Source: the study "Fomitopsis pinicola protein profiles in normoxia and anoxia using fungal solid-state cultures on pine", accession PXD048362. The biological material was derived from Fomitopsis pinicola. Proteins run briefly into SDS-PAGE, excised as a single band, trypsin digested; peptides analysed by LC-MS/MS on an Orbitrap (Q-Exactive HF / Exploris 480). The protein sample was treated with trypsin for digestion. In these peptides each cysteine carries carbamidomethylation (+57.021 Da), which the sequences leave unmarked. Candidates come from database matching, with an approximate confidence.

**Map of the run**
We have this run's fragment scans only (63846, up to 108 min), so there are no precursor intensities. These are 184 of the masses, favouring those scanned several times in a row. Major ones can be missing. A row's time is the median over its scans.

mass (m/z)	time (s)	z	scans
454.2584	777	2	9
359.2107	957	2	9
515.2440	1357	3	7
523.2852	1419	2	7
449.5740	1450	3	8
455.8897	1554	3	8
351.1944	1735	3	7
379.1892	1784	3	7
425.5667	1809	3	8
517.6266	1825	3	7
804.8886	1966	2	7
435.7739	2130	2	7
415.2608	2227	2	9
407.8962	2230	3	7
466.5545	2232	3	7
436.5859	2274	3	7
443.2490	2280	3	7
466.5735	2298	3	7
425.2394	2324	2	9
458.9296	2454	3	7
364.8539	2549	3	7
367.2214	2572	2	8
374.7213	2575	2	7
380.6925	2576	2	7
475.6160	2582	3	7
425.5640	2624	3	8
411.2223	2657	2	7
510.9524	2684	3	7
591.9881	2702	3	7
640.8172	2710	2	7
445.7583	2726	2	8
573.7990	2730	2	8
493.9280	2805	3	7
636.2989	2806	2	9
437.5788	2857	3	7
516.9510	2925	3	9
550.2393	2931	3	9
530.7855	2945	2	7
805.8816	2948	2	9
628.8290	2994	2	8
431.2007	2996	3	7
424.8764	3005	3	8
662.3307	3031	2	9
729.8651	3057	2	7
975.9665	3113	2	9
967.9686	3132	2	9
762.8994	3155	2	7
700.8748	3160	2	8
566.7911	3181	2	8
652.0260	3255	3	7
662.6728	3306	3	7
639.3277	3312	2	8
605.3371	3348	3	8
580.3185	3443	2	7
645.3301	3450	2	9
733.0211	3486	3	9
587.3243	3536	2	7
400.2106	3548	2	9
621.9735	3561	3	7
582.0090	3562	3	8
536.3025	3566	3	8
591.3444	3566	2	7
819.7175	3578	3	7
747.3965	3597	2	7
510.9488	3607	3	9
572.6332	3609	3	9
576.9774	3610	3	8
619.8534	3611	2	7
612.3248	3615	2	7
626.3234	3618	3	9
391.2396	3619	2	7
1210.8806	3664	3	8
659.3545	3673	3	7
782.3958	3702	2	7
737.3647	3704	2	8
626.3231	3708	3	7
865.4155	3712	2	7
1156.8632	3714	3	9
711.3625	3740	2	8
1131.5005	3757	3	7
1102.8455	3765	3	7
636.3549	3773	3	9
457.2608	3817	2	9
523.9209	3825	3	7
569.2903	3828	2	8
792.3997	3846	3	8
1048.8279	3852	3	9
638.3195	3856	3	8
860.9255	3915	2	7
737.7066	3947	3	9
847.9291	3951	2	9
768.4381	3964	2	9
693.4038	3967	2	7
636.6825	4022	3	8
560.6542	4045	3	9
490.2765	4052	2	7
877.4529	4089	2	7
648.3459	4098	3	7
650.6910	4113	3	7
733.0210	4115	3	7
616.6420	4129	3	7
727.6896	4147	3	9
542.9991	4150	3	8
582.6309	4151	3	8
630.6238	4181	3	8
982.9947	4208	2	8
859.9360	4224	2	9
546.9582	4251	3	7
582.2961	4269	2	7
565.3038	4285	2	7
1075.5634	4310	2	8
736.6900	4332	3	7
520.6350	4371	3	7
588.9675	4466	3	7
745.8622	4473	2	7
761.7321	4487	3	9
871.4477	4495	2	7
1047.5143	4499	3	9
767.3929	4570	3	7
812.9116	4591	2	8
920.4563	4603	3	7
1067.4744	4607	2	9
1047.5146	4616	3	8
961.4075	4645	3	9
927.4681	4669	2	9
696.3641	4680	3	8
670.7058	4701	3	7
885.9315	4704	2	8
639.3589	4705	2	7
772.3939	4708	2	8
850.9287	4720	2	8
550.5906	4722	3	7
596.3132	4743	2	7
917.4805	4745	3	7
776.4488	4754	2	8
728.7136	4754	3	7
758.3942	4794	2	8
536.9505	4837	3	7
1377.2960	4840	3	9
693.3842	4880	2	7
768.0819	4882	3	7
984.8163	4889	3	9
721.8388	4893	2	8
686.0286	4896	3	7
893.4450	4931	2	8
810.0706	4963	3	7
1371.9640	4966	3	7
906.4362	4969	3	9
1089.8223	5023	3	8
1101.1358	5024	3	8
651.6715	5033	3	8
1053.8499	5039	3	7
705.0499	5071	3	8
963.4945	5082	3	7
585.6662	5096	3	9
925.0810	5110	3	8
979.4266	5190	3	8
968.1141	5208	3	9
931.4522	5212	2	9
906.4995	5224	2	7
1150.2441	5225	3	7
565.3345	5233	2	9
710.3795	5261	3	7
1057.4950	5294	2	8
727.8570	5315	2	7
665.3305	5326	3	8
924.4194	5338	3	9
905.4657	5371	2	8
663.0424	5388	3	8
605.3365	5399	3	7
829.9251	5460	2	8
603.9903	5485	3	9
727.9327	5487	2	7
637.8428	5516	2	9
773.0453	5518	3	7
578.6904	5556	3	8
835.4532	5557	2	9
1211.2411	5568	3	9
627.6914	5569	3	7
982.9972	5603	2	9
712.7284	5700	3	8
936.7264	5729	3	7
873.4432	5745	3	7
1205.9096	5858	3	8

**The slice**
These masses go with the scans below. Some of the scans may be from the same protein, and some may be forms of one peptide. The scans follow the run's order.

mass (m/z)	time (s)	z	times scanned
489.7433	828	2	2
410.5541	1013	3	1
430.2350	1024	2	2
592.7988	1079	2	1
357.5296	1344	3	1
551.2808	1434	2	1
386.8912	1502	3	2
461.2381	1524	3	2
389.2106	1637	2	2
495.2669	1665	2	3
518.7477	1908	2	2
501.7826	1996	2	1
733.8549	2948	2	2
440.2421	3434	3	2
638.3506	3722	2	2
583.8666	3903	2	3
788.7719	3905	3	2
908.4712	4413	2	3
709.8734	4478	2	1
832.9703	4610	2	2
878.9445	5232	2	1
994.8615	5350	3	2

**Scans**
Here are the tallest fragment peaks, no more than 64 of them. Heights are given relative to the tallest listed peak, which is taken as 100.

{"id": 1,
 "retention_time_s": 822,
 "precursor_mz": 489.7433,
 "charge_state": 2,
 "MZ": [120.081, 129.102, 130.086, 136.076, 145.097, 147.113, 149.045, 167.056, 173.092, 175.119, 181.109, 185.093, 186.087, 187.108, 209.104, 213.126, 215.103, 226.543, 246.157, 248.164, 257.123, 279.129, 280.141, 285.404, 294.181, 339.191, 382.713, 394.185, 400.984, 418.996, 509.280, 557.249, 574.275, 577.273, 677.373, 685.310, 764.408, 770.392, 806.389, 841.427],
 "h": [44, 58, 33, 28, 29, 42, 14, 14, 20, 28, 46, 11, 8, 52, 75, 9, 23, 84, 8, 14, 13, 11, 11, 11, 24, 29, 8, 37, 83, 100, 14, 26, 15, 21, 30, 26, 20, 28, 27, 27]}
Peptide candidates: {"HAANYQFK": 0.99}
Protein: Glutathione reductase (FOMPIDRAFT_1037476, S8E5B9, Fomitopsis schrenkii)
What each peak is: 209.104 b2, 129.102 y1-H2O, 181.109 a2, 120.081 imm(F), 147.113 y1, 394.185 b4, 130.086 y1-NH3, 770.392 y6, 136.076 imm(Y), 841.427 y7, 557.249 b5, 685.310 b6, 294.181 y2, 257.123 internal-AAN, 280.141 b3, 279.129 b5^2

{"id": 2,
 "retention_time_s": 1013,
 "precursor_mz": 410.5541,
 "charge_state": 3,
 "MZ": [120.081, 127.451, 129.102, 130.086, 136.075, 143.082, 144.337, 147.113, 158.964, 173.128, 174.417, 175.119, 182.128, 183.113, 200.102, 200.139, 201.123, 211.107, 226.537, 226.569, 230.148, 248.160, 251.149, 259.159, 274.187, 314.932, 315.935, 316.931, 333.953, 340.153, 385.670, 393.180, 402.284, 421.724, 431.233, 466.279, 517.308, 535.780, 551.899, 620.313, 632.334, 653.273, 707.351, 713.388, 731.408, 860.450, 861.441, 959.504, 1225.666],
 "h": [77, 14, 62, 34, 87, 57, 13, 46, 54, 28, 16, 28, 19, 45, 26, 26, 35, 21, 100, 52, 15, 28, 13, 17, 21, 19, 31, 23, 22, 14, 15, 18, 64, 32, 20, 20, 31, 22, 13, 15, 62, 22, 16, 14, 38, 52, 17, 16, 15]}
Peptide candidates: {"AAQVEVDDVRK": 0.99}
Protein: RuvB-like helicase (FOMPIDRAFT_1030917, S8FCW8, Fomitopsis schrenkii)
What each peak is: 402.284 y3, 129.102 y1-H2O, 632.334 y5, 143.082 b2, 860.450 y7, 147.113 y1, 731.408 y6, 130.086 y1-NH3, 421.724 y7-H2O^2, 517.308 y4, 535.780 y9-NH3^2, 259.159 y4^2, 959.504 y8, 713.388 y6-H2O

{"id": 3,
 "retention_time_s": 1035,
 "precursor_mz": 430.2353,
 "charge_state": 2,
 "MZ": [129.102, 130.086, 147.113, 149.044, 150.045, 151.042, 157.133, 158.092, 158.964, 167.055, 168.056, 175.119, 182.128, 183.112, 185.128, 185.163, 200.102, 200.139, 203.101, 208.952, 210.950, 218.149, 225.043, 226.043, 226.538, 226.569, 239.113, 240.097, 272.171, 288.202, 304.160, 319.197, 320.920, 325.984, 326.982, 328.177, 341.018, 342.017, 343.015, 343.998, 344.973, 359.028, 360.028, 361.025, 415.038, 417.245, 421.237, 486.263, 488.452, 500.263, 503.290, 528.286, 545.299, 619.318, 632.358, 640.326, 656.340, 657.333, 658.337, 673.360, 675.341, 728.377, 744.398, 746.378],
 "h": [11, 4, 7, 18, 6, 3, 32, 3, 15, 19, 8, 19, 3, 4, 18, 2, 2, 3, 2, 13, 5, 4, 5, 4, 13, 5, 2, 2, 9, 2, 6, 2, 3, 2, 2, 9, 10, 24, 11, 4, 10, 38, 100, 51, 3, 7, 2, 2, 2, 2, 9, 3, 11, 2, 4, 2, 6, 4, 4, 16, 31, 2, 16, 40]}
Peptide candidates: {"IAGDNTLR": 0.70, "something unlisted": 0.30}
Protein: RuvB-like helicase (FOMPIDRAFT_1030917, S8FCW8, Fomitopsis schrenkii), if the peptide is right
What each peak is: 746.378 y7, 157.133 a2, 675.341 y6, 175.119 y1, 185.128 b2, 503.290 y4, 657.333 y6-H2O, 158.092 y1-NH3, 288.202 y2, 486.263 y4-NH3
Probable co-eluting peptide: LAQQLER, charge 2, m/z 429.25; its peaks: 304.160 y2, 417.245 y3, 545.299 y4, 673.360 y5, 744.398 y6

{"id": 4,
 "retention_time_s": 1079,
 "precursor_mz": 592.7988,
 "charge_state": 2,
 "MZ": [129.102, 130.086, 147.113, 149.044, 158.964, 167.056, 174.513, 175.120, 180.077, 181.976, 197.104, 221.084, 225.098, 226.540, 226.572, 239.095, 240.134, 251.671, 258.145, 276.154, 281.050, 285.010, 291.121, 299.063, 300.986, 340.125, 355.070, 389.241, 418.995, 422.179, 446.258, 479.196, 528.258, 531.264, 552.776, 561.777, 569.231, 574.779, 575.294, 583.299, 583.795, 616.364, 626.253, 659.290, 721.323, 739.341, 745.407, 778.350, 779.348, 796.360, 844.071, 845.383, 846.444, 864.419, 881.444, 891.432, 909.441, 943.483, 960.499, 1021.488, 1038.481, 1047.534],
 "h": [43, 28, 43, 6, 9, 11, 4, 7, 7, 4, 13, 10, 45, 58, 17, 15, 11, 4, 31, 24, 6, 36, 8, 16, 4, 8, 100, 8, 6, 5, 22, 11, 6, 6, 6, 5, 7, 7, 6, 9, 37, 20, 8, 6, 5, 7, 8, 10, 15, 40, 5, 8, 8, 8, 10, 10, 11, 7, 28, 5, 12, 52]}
Peptide candidates: {"HSNTEGLGLEK": 0.99}
Protein: Glutathione reductase (FOMPIDRAFT_1037476, S8E5B9, Fomitopsis schrenkii)
What each peak is: 1047.534 y10, 225.098 b2, 129.102 y1-H2O, 147.113 y1, 796.360 b8, 583.795 p-H2O^2, 258.145 y2-H2O, 960.499 y9, 130.086 y1-NH3, 276.154 y2, 446.258 y4, 616.364 y6, 197.104 a2, 1038.481 b10, 909.441 b9, 891.432 b9-H2O, 778.350 b8-H2O, 881.444 a9, 626.253 b6, 389.241 y3, 745.407 y7, 846.444 y8, 943.483 y9-NH3, 569.231 b5, 739.341 b7, 721.323 b7-H2O, 422.179 b4-H2O

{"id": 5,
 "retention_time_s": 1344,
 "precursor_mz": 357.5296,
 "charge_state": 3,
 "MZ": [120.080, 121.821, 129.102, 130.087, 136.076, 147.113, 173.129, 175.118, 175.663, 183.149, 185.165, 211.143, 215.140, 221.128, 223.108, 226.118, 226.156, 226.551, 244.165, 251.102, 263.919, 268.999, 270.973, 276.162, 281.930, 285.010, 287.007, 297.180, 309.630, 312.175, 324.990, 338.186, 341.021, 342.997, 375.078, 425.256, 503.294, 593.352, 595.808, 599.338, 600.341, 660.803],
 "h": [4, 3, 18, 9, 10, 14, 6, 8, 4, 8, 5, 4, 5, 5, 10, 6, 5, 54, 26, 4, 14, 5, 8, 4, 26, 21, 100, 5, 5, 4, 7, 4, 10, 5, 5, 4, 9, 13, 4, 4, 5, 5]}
Peptide candidates: {"LSYNPAIHR": 0.55, "something unlisted": 0.45}
Protein: ATP-dependent DNA helicase II subunit 2 (FOMPIDRAFT_152276, S8F8W1, Fomitopsis schrenkii), if the peptide is right
What each peak is: 593.352 y5, 136.076 imm(Y), 175.118 y1, 173.129 a2, 297.180 y5^2, 425.256 y3, 312.175 y2

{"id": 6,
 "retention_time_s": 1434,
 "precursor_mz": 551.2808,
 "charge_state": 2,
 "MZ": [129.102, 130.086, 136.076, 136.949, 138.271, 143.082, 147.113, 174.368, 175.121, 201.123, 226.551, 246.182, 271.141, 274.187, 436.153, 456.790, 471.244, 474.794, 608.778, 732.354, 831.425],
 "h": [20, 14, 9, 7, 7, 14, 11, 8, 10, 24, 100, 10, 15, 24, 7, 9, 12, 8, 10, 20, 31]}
Against scan 2, this peptide measures about 128.09 Da lighter. The peaks in common include scan 2's b2. Shifted by that mass: that scan's y3 to 274.187 (y2 here), y7 to 732.354 (y6 here), y8 to 831.425 (y7 here).
Peptide candidates: {"AAQVEVDDVR": 0.99}
Protein: RuvB-like helicase (FOMPIDRAFT_1030917, S8FCW8, Fomitopsis schrenkii)
What each peak is: 831.425 y7, 274.187 y2, 732.354 y6, 271.141 b3, 143.082 b2, 471.244 y8-H2O^2, 175.121 y1

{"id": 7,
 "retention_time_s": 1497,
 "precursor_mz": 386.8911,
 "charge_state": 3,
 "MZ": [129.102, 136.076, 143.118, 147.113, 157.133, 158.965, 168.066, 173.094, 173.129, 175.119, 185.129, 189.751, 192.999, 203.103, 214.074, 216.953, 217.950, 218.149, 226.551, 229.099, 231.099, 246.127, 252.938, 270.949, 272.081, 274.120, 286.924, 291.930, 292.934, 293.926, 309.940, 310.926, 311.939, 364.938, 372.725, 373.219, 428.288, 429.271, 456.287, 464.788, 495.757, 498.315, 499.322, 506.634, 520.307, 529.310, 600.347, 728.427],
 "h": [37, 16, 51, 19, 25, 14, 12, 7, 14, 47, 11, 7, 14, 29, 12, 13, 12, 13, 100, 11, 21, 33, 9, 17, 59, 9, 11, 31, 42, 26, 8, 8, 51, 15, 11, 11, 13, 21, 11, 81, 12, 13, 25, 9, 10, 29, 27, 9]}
Peptide candidates: {"TEALTQALRR": 0.90}
Protein: RuvB-like helicase (FOMPIDRAFT_1030917, S8FCW8, Fomitopsis schrenkii)
What each peak is: 464.788 y8^2, 175.119 y1, 203.103 a2, 529.310 y9^2, 231.099 b2, 429.271 y7^2, 498.315 y4-NH3, 372.725 y6^2, 520.307 y9-H2O^2

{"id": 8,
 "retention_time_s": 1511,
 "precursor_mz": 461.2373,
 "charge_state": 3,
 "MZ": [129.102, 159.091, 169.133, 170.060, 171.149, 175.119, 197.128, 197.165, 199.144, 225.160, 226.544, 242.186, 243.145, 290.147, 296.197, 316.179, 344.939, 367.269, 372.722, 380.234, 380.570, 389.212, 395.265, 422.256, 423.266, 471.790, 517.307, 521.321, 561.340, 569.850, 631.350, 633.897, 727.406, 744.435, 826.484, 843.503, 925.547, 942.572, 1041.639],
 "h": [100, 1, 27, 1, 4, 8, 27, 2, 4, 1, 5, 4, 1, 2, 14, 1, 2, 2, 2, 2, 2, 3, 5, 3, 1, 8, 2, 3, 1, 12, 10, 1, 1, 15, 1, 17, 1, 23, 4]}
Peptide candidates: no confident match

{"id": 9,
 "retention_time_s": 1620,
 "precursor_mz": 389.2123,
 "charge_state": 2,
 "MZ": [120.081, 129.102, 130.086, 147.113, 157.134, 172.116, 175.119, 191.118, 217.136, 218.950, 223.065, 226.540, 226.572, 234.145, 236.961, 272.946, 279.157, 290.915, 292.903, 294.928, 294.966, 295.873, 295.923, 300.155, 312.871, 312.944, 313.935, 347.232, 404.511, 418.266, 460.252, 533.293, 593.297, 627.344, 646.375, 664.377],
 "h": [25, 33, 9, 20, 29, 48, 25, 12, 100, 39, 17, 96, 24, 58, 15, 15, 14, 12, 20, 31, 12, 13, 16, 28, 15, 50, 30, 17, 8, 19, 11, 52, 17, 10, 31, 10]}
Peptide candidates: {"MIDALSK": 0.95}
Protein: RuvB-like helicase (FOMPIDRAFT_1030917, S8FCW8, Fomitopsis schrenkii)
What each peak is: 217.136 a2, 234.145 y2, 533.293 y5, 129.102 y1-H2O, 646.375 y6, 300.155 internal-IDA, 147.113 y1, 418.266 y4, 347.232 y3, 130.086 y1-NH3

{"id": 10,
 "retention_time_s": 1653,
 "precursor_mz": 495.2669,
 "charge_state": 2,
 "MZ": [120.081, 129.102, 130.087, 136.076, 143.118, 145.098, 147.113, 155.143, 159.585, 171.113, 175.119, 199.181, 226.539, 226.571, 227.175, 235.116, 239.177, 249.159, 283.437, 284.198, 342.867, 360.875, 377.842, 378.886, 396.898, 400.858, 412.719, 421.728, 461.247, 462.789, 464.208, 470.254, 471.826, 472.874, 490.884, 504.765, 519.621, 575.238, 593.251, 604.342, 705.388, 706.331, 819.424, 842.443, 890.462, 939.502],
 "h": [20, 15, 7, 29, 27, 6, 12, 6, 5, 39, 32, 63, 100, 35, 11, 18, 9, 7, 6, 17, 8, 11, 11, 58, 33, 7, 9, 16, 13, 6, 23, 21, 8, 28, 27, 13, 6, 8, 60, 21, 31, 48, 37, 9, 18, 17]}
Peptide candidates: {"VALIESSDR": 0.99}
Protein: Glutathione reductase (FOMPIDRAFT_1037476, S8E5B9, Fomitopsis schrenkii)
What each peak is: 593.251 y5, 706.331 y6, 171.113 b2, 819.424 y7, 175.119 y1, 143.118 a2, 464.208 y4, 890.462 y8, 284.198 b3, 575.238 y5-H2O

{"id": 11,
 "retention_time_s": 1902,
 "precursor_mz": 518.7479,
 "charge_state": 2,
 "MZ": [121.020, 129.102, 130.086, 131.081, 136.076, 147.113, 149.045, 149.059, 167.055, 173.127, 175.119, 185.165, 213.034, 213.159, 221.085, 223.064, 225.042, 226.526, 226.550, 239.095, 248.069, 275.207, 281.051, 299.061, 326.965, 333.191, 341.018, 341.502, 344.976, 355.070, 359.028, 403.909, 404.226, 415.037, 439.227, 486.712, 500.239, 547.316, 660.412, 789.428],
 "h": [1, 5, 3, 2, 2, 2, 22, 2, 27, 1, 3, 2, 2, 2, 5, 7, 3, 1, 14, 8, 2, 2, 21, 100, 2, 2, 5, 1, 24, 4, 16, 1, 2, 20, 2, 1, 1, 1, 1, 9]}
Peptide candidates: {"SCGGGITAWK": 0.90}
Protein: pectinesterase (FOMPIDRAFT_55277, S8DZD1, Fomitopsis schrenkii)
What each peak is: 789.428 y8, 129.102 y1-H2O, 130.086 y1-NH3, 248.069 b2, 147.113 y1, 333.191 y2, 404.226 y3

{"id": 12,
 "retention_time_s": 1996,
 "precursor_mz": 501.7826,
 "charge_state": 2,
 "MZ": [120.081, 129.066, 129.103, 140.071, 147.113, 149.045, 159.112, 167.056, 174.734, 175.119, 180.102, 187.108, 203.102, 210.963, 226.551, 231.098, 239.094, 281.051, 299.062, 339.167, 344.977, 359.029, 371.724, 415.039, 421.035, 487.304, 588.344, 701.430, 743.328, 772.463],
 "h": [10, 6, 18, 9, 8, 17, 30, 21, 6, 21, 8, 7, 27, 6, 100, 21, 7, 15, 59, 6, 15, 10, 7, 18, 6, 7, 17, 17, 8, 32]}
Peptide candidates: {"TEALTQALR": 0.99}
Protein: RuvB-like helicase (FOMPIDRAFT_1030917, S8FCW8, Fomitopsis schrenkii)
What each peak is: 772.463 y7, 203.102 a2, 231.098 b2, 175.119 y1, 701.430 y6, 588.344 y5, 487.304 y4

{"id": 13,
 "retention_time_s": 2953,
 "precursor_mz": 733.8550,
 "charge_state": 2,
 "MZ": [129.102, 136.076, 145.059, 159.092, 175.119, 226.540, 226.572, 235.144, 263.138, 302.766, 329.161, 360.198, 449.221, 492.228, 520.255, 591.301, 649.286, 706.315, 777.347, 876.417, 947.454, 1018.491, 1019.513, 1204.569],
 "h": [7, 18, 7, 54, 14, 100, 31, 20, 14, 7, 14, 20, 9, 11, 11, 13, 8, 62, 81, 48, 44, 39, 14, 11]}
Peptide candidates: {"VYWAAVAGSSDNAR": 0.99}
Protein: pectinesterase (FOMPIDRAFT_55277, S8DZD1, Fomitopsis schrenkii)
What each peak is: 777.347 y8, 706.315 y7, 159.092 imm(W), 876.417 y9, 947.454 y10, 1018.491 y11, 360.198 y3, 235.144 a2, 136.076 imm(Y), 175.119 y1, 263.138 b2, 329.161 internal-WAA, 520.255 b4, 1204.569 y12, 449.221 b3, 649.286 y6, 145.059 internal-GS

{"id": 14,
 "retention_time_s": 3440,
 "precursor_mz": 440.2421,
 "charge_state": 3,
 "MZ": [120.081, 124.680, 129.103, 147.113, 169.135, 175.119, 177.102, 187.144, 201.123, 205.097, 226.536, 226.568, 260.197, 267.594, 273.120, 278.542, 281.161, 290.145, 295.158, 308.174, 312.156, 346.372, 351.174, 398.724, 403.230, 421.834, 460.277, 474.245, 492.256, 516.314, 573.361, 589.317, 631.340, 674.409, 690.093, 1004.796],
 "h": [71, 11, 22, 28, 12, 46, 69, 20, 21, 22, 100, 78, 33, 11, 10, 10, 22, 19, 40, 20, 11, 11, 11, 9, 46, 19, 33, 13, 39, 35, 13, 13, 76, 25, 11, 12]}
Peptide candidates: {"SPHGLPVDLLDR": 0.99}
Protein: RuvB-like helicase (FOMPIDRAFT_1030917, S8FCW8, Fomitopsis schrenkii)
What each peak is: 631.340 y5, 175.119 y1, 403.230 y3, 295.158 b6^2, 492.256 b5, 516.314 y4, 308.174 internal-HGL, 290.145 y2, 474.245 b5-H2O, 312.156 internal-PVD, 273.120 y2-NH3

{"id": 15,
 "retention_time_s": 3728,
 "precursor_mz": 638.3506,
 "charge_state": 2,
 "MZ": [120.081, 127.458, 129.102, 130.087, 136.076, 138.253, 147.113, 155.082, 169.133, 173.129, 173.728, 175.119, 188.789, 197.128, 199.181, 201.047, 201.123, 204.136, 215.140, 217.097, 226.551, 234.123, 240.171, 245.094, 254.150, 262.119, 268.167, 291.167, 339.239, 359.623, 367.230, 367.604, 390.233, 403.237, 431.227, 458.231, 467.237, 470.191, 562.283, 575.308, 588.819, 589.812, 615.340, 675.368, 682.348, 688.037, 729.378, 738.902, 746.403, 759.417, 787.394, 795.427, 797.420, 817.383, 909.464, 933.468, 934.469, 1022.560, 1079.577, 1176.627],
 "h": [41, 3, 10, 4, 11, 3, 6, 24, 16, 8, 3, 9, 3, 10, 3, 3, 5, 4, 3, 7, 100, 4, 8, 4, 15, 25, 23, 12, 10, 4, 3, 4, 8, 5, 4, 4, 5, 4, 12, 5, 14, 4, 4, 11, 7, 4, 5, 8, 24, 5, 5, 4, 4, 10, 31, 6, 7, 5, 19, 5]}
Peptide candidates: {"VPGIYALGDVSGK": 0.99}
Protein: Glutathione reductase (FOMPIDRAFT_1037476, S8E5B9, Fomitopsis schrenkii)
What each peak is: 909.464 y9, 746.403 y8, 268.167 internal-PGI, 1079.577 y11, 169.133 a2, 254.150 b3, 588.819 y12^2, 291.167 y3, 562.283 y6, 675.368 y7, 136.076 imm(Y), 129.102 y1-H2O, 197.128 b2, 339.239 a4, 390.233 y4, 147.113 y1, 1176.627 y12, 1022.560 y10, 729.378 y8-NH3, 130.087 y1-NH3, 204.136 y2, 431.227 internal-PGIY, 367.230 b4

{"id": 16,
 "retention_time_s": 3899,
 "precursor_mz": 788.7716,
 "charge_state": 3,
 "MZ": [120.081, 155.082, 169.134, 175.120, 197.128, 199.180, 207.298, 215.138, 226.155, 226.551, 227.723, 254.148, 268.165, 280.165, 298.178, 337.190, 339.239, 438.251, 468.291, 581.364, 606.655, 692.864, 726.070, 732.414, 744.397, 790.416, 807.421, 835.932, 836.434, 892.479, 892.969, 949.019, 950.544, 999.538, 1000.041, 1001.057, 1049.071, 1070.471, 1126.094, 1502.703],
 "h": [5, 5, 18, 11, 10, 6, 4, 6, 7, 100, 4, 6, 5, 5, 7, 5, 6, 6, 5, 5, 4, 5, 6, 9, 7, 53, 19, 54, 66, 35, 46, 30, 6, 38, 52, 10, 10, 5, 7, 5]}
Peptide candidates: {"LGPVTLLGQTIAPNDRTQNTVR": 0.90}
Protein: pectinesterase (FOMPIDRAFT_55277, S8DZD1, Fomitopsis schrenkii)
What each peak is: 836.434 y15^2 isotope, 835.932 y15^2, 1000.041 y18^2 isotope, 999.538 y18^2, 892.479 y16^2, 949.019 y17^2, 807.421 y14^2, 175.120 y1, 1049.071 y19^2, 298.178 internal-PVT, 1126.094 y21^2, 254.148 internal-GPV, 268.165 b3, 280.165 internal-PVT-H2O, 581.364 b6, 692.864 y12^2

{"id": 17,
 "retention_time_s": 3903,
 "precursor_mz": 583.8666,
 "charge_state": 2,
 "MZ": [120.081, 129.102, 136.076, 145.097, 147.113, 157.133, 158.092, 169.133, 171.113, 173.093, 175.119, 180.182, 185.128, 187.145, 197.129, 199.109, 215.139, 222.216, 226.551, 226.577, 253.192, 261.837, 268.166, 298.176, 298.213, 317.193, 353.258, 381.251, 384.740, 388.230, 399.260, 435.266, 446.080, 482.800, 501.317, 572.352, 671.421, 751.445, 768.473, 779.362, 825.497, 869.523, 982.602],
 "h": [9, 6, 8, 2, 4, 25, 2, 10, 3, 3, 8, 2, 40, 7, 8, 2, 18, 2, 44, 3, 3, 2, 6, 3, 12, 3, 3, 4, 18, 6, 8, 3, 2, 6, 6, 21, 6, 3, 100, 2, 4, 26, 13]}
Peptide candidates: {"ALLTPVAIAAAR": 0.99}
Protein: Glutathione reductase (FOMPIDRAFT_1037476, S8E5B9, Fomitopsis schrenkii)
What each peak is: 768.473 y8, 185.128 b2, 869.523 y9, 157.133 a2, 572.352 y6, 384.740 y8^2, 215.139 internal-LT, 982.602 y10, 298.213 b3, 169.133 internal-PV-CO, 175.119 y1, 399.260 b4, 197.129 internal-PV, 187.145 internal-LT-CO, 268.166 internal-PVA, 388.230 y4, 501.317 y5, 671.421 y7, 482.800 y10-H2O^2, 381.251 b4-H2O, 171.113 internal-VA, 435.266 y9^2, 751.445 y8-NH3, 317.193 y3, 298.176 internal-TPV, 199.109 internal-TP, 158.092 y1-NH3

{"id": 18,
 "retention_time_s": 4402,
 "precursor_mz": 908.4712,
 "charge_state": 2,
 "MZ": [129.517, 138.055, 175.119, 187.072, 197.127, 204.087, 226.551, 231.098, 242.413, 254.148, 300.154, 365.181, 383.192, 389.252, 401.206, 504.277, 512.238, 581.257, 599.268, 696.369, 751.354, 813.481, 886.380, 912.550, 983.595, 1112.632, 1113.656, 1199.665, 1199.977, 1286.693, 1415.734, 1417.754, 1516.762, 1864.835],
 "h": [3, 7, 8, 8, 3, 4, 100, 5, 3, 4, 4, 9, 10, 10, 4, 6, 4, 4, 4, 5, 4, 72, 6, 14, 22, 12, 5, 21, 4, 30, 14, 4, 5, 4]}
Peptide candidates: {"EGLTESSEAVPVIDTLR": 0.99}
Protein: Large ribosomal subunit protein uL15/eL18 domain-containing protein (FOMPIDRAFT_1026549, S8DIL0, Fomitopsis schrenkii)
What each peak is: 813.481 y7, 1286.693 y12, 983.595 y9, 1199.665 y11, 1415.734 y13, 912.550 y8, 1112.632 y10, 389.252 y3, 383.192 b4-H2O, 187.072 b2, 175.119 y1, 886.380 b9-H2O, 504.277 y4, 231.098 internal-TE, 401.206 b4, 300.154 b3, 512.238 b5-H2O, 599.268 b6-H2O, 197.127 internal-VP

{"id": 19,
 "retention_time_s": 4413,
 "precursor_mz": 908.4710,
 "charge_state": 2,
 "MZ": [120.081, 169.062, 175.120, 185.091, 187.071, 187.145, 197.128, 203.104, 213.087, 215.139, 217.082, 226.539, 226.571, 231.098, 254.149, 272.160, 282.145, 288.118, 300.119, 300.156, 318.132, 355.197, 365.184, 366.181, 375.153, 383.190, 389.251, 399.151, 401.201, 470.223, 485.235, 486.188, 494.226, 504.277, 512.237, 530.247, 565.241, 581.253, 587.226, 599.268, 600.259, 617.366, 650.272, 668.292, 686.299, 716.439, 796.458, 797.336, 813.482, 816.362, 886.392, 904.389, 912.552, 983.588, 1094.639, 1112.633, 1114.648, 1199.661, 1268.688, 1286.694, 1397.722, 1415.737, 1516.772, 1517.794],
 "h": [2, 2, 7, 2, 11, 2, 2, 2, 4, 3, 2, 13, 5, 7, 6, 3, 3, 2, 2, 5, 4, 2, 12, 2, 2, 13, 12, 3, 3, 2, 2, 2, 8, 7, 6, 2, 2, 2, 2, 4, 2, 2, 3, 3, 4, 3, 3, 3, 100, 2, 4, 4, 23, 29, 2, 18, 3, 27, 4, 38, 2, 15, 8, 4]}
Same precursor as scan 18 and at about the same time. Recurring here: scan 18's y4, y7, y8, y9, y10, y11, y12 and y13.
Peptide candidates: {"EGLTESSEAVPVIDTLR": 0.99}
Protein: Large ribosomal subunit protein uL15/eL18 domain-containing protein (FOMPIDRAFT_1026549, S8DIL0, Fomitopsis schrenkii)
What each peak is: 813.482 y7, 1286.694 y12, 983.588 y9, 1199.661 y11, 912.552 y8, 1112.633 y10, 1415.737 y13, 383.190 b4-H2O, 389.251 y3, 187.071 b2, 1516.772 y14, 504.277 y4, 231.098 internal-TE, 175.120 y1, 512.237 b5-H2O, 300.156 b3, 599.268 b6-H2O, 213.087 internal-TE-H2O, 904.389 b9, 318.132 internal-TES, 1268.688 y12-H2O, 686.299 b7-H2O, 796.458 y7-NH3, 401.201 b4, 282.145 b3-H2O, 272.160 a3, 215.139 internal-LT, 1397.722 y13-H2O, 617.366 y5, 375.153 internal-SSEA, 530.247 b5, 288.118 internal-SEA, 197.128 internal-VP, 300.119 internal-TES-H2O, 217.082 internal-ES, 203.104 internal-TE-CO, 169.062 b2-H2O, 187.145 internal-LT-CO

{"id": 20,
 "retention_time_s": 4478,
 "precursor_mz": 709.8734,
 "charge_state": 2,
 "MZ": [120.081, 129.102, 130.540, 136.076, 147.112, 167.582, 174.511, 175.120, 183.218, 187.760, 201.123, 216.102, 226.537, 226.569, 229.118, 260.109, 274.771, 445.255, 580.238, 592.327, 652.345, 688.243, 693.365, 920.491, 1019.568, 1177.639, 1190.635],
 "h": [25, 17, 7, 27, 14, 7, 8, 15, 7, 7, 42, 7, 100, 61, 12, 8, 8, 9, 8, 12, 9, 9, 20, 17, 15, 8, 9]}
Peptide candidates: {"DIGNVNITFGVGGR": 0.99}
Protein: Chord-domain-containing protein (FOMPIDRAFT_83840, S8G7G1, Fomitopsis schrenkii)
What each peak is: 201.123 a2, 120.081 imm(F), 693.365 y7, 920.491 y9, 1019.568 y10, 175.120 y1, 592.327 y6, 229.118 b2, 445.255 y5, 1190.635 y12

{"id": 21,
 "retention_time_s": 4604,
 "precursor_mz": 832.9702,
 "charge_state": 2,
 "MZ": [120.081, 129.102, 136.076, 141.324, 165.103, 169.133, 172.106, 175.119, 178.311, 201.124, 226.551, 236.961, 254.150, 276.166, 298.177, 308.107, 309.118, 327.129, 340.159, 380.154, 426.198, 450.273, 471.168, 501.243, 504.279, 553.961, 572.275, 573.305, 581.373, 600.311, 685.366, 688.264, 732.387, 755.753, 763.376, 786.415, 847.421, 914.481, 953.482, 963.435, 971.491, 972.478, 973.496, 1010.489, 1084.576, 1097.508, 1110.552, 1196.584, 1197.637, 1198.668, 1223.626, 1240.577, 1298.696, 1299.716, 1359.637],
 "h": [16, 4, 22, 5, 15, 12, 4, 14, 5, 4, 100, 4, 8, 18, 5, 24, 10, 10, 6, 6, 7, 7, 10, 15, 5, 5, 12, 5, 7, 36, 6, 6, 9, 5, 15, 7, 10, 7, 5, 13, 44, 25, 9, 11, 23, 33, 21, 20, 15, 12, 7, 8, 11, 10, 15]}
Peptide candidates: {"LGPVTLLGQTIAPNDR": 0.99}
Protein: pectinesterase (FOMPIDRAFT_55277, S8DZD1, Fomitopsis schrenkii)
What each peak is: 971.491 y9, 1084.576 y10, 501.243 y4, 1197.637 y11, 175.119 y1, 572.275 y5, 1298.696 y12, 327.129 internal-PND, 254.150 internal-GPV, 914.481 y8, 450.273 b5-H2O, 786.415 y7, 581.373 b6, 685.366 y6, 298.177 internal-PVT, 953.482 y9-H2O
Probable co-eluting peptide: FCYVSYDLDLDTR, charge 2, m/z 833.88; its peaks: 276.166 y2, 308.107 b2, 471.168 b3, 504.279 y4, 732.387 y6, 847.421 y7, 1097.508 y9, 1196.584 y10, 1359.637 y11

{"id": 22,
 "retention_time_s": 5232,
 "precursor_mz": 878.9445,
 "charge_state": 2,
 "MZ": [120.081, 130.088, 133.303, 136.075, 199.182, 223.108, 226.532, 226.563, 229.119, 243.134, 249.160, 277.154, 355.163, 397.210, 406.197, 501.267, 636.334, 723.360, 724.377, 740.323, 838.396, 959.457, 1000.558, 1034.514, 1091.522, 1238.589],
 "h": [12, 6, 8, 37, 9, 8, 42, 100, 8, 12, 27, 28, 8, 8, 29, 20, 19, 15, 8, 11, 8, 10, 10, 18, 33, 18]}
Peptide candidates: {"YLELFGPVDSPASSFK": 0.99}
Protein: Chord-domain-containing protein (FOMPIDRAFT_83840, S8G7G1, Fomitopsis schrenkii)
What each peak is: 136.075 imm(Y), 1091.522 y11, 406.197 b3, 277.154 b2, 249.160 a2, 501.267 b4-H2O, 636.334 y6, 1034.514 b9, 1238.589 y12, 723.360 b6, 120.081 imm(F), 243.134 internal-LE, 838.396 y8, 130.088 y1-NH3

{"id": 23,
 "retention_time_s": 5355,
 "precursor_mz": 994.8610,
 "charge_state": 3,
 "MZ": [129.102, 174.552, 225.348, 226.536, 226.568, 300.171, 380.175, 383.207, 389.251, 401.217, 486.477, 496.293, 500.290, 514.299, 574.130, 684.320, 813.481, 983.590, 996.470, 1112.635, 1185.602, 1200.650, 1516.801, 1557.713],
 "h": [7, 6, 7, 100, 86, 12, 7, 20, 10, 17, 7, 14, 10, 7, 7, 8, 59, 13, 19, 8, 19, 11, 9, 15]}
Relative to scan 18, the neutral mass is about 1166.63 Da heavier. The peaks in common include scan 18's y3, y7, y9 and y10.
Peptide candidates: {"LWTLVPAEEKEGLTESSEAVPVIDTLR": 0.90}
Protein: Large ribosomal subunit protein uL15/eL18 domain-containing protein (FOMPIDRAFT_1026549, S8DIL0, Fomitopsis schrenkii)
What each peak is: 813.481 y7, 383.207 b3-H2O, 1185.602 y22^2, 401.217 b3, 496.293 b4-H2O, 983.590 y9, 300.171 b2, 500.290 internal-WTLV, 389.251 y3, 1516.801 y14, 684.320 internal-PAEEKE, 1112.635 y10, 514.299 b4

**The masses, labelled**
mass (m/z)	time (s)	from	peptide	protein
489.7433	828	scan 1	HAANYQFK	Glutathione reductase (S8E5B9)
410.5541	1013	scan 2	AAQVEVDDVRK	RuvB-like helicase (S8FCW8)
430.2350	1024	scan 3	IAGDNTLR (uncertain)	RuvB-like helicase (S8FCW8), if the peptide is right
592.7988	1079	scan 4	HSNTEGLGLEK	Glutathione reductase (S8E5B9)
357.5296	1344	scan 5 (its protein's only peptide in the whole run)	LSYNPAIHR (uncertain)	ATP-dependent DNA helicase II subunit 2 (S8F8W1), if the peptide is right (rests on one peptide)
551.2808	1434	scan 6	AAQVEVDDVR	RuvB-like helicase (S8FCW8)
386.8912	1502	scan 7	TEALTQALRR	RuvB-like helicase (S8FCW8)
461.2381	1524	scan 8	not assigned	-
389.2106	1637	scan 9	MIDALSK	RuvB-like helicase (S8FCW8)
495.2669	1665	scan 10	VALIESSDR	Glutathione reductase (S8E5B9)
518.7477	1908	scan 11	SCGGGITAWK	pectinesterase (S8DZD1)
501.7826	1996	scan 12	TEALTQALR	RuvB-like helicase (S8FCW8)
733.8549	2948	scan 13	VYWAAVAGSSDNAR	pectinesterase (S8DZD1)
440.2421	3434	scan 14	SPHGLPVDLLDR	RuvB-like helicase (S8FCW8)
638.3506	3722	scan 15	VPGIYALGDVSGK	Glutathione reductase (S8E5B9)
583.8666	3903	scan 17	ALLTPVAIAAAR	Glutathione reductase (S8E5B9)
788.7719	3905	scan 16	LGPVTLLGQTIAPNDRTQNTVR	pectinesterase (S8DZD1)
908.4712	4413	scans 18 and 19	EGLTESSEAVPVIDTLR	Large ribosomal subunit protein uL15/eL18 domain-containing protein (S8DIL0)
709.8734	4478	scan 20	DIGNVNITFGVGGR	Chord-domain-containing protein (S8G7G1)
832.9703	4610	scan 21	LGPVTLLGQTIAPNDR	pectinesterase (S8DZD1)
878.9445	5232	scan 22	YLELFGPVDSPASSFK	Chord-domain-containing protein (S8G7G1)
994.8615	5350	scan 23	LWTLVPAEEKEGLTESSEAVPVIDTLR	Large ribosomal subunit protein uL15/eL18 domain-containing protein (S8DIL0)

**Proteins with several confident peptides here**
- Scans 1, 4, 10, 15 and 17: 5 peptides of Glutathione reductase (FOMPIDRAFT_1037476, S8E5B9, Fomitopsis schrenkii). These scans cover residues 37-45, 73-80, 282-292 and 313-337 of its 472 residues.
- Scans 2, 6, 7, 9, 12 and 14: 6 peptides of RuvB-like helicase (FOMPIDRAFT_1030917, S8FCW8, Fomitopsis schrenkii). These scans cover residues 115-124, 176-182, 340-351 and 416-426 of its 465 residues. Scan 3 may belong here too.
- Scans 11, 13, 16 and 21: 4 peptides of pectinesterase (FOMPIDRAFT_55277, S8DZD1, Fomitopsis schrenkii). These scans cover residues 91-126 and 226-235 of its 372 residues.
- Scans 18, 19 and 23: 2 peptides of Large ribosomal subunit protein uL15/eL18 domain-containing protein (FOMPIDRAFT_1026549, S8DIL0, Fomitopsis schrenkii). These scans cover residues 78-104 of its 147 residues.
- Scans 20 and 22: 2 peptides of Chord-domain-containing protein (FOMPIDRAFT_83840, S8G7G1, Fomitopsis schrenkii). These scans cover residues 268-283 and 310-323 of its 345 residues.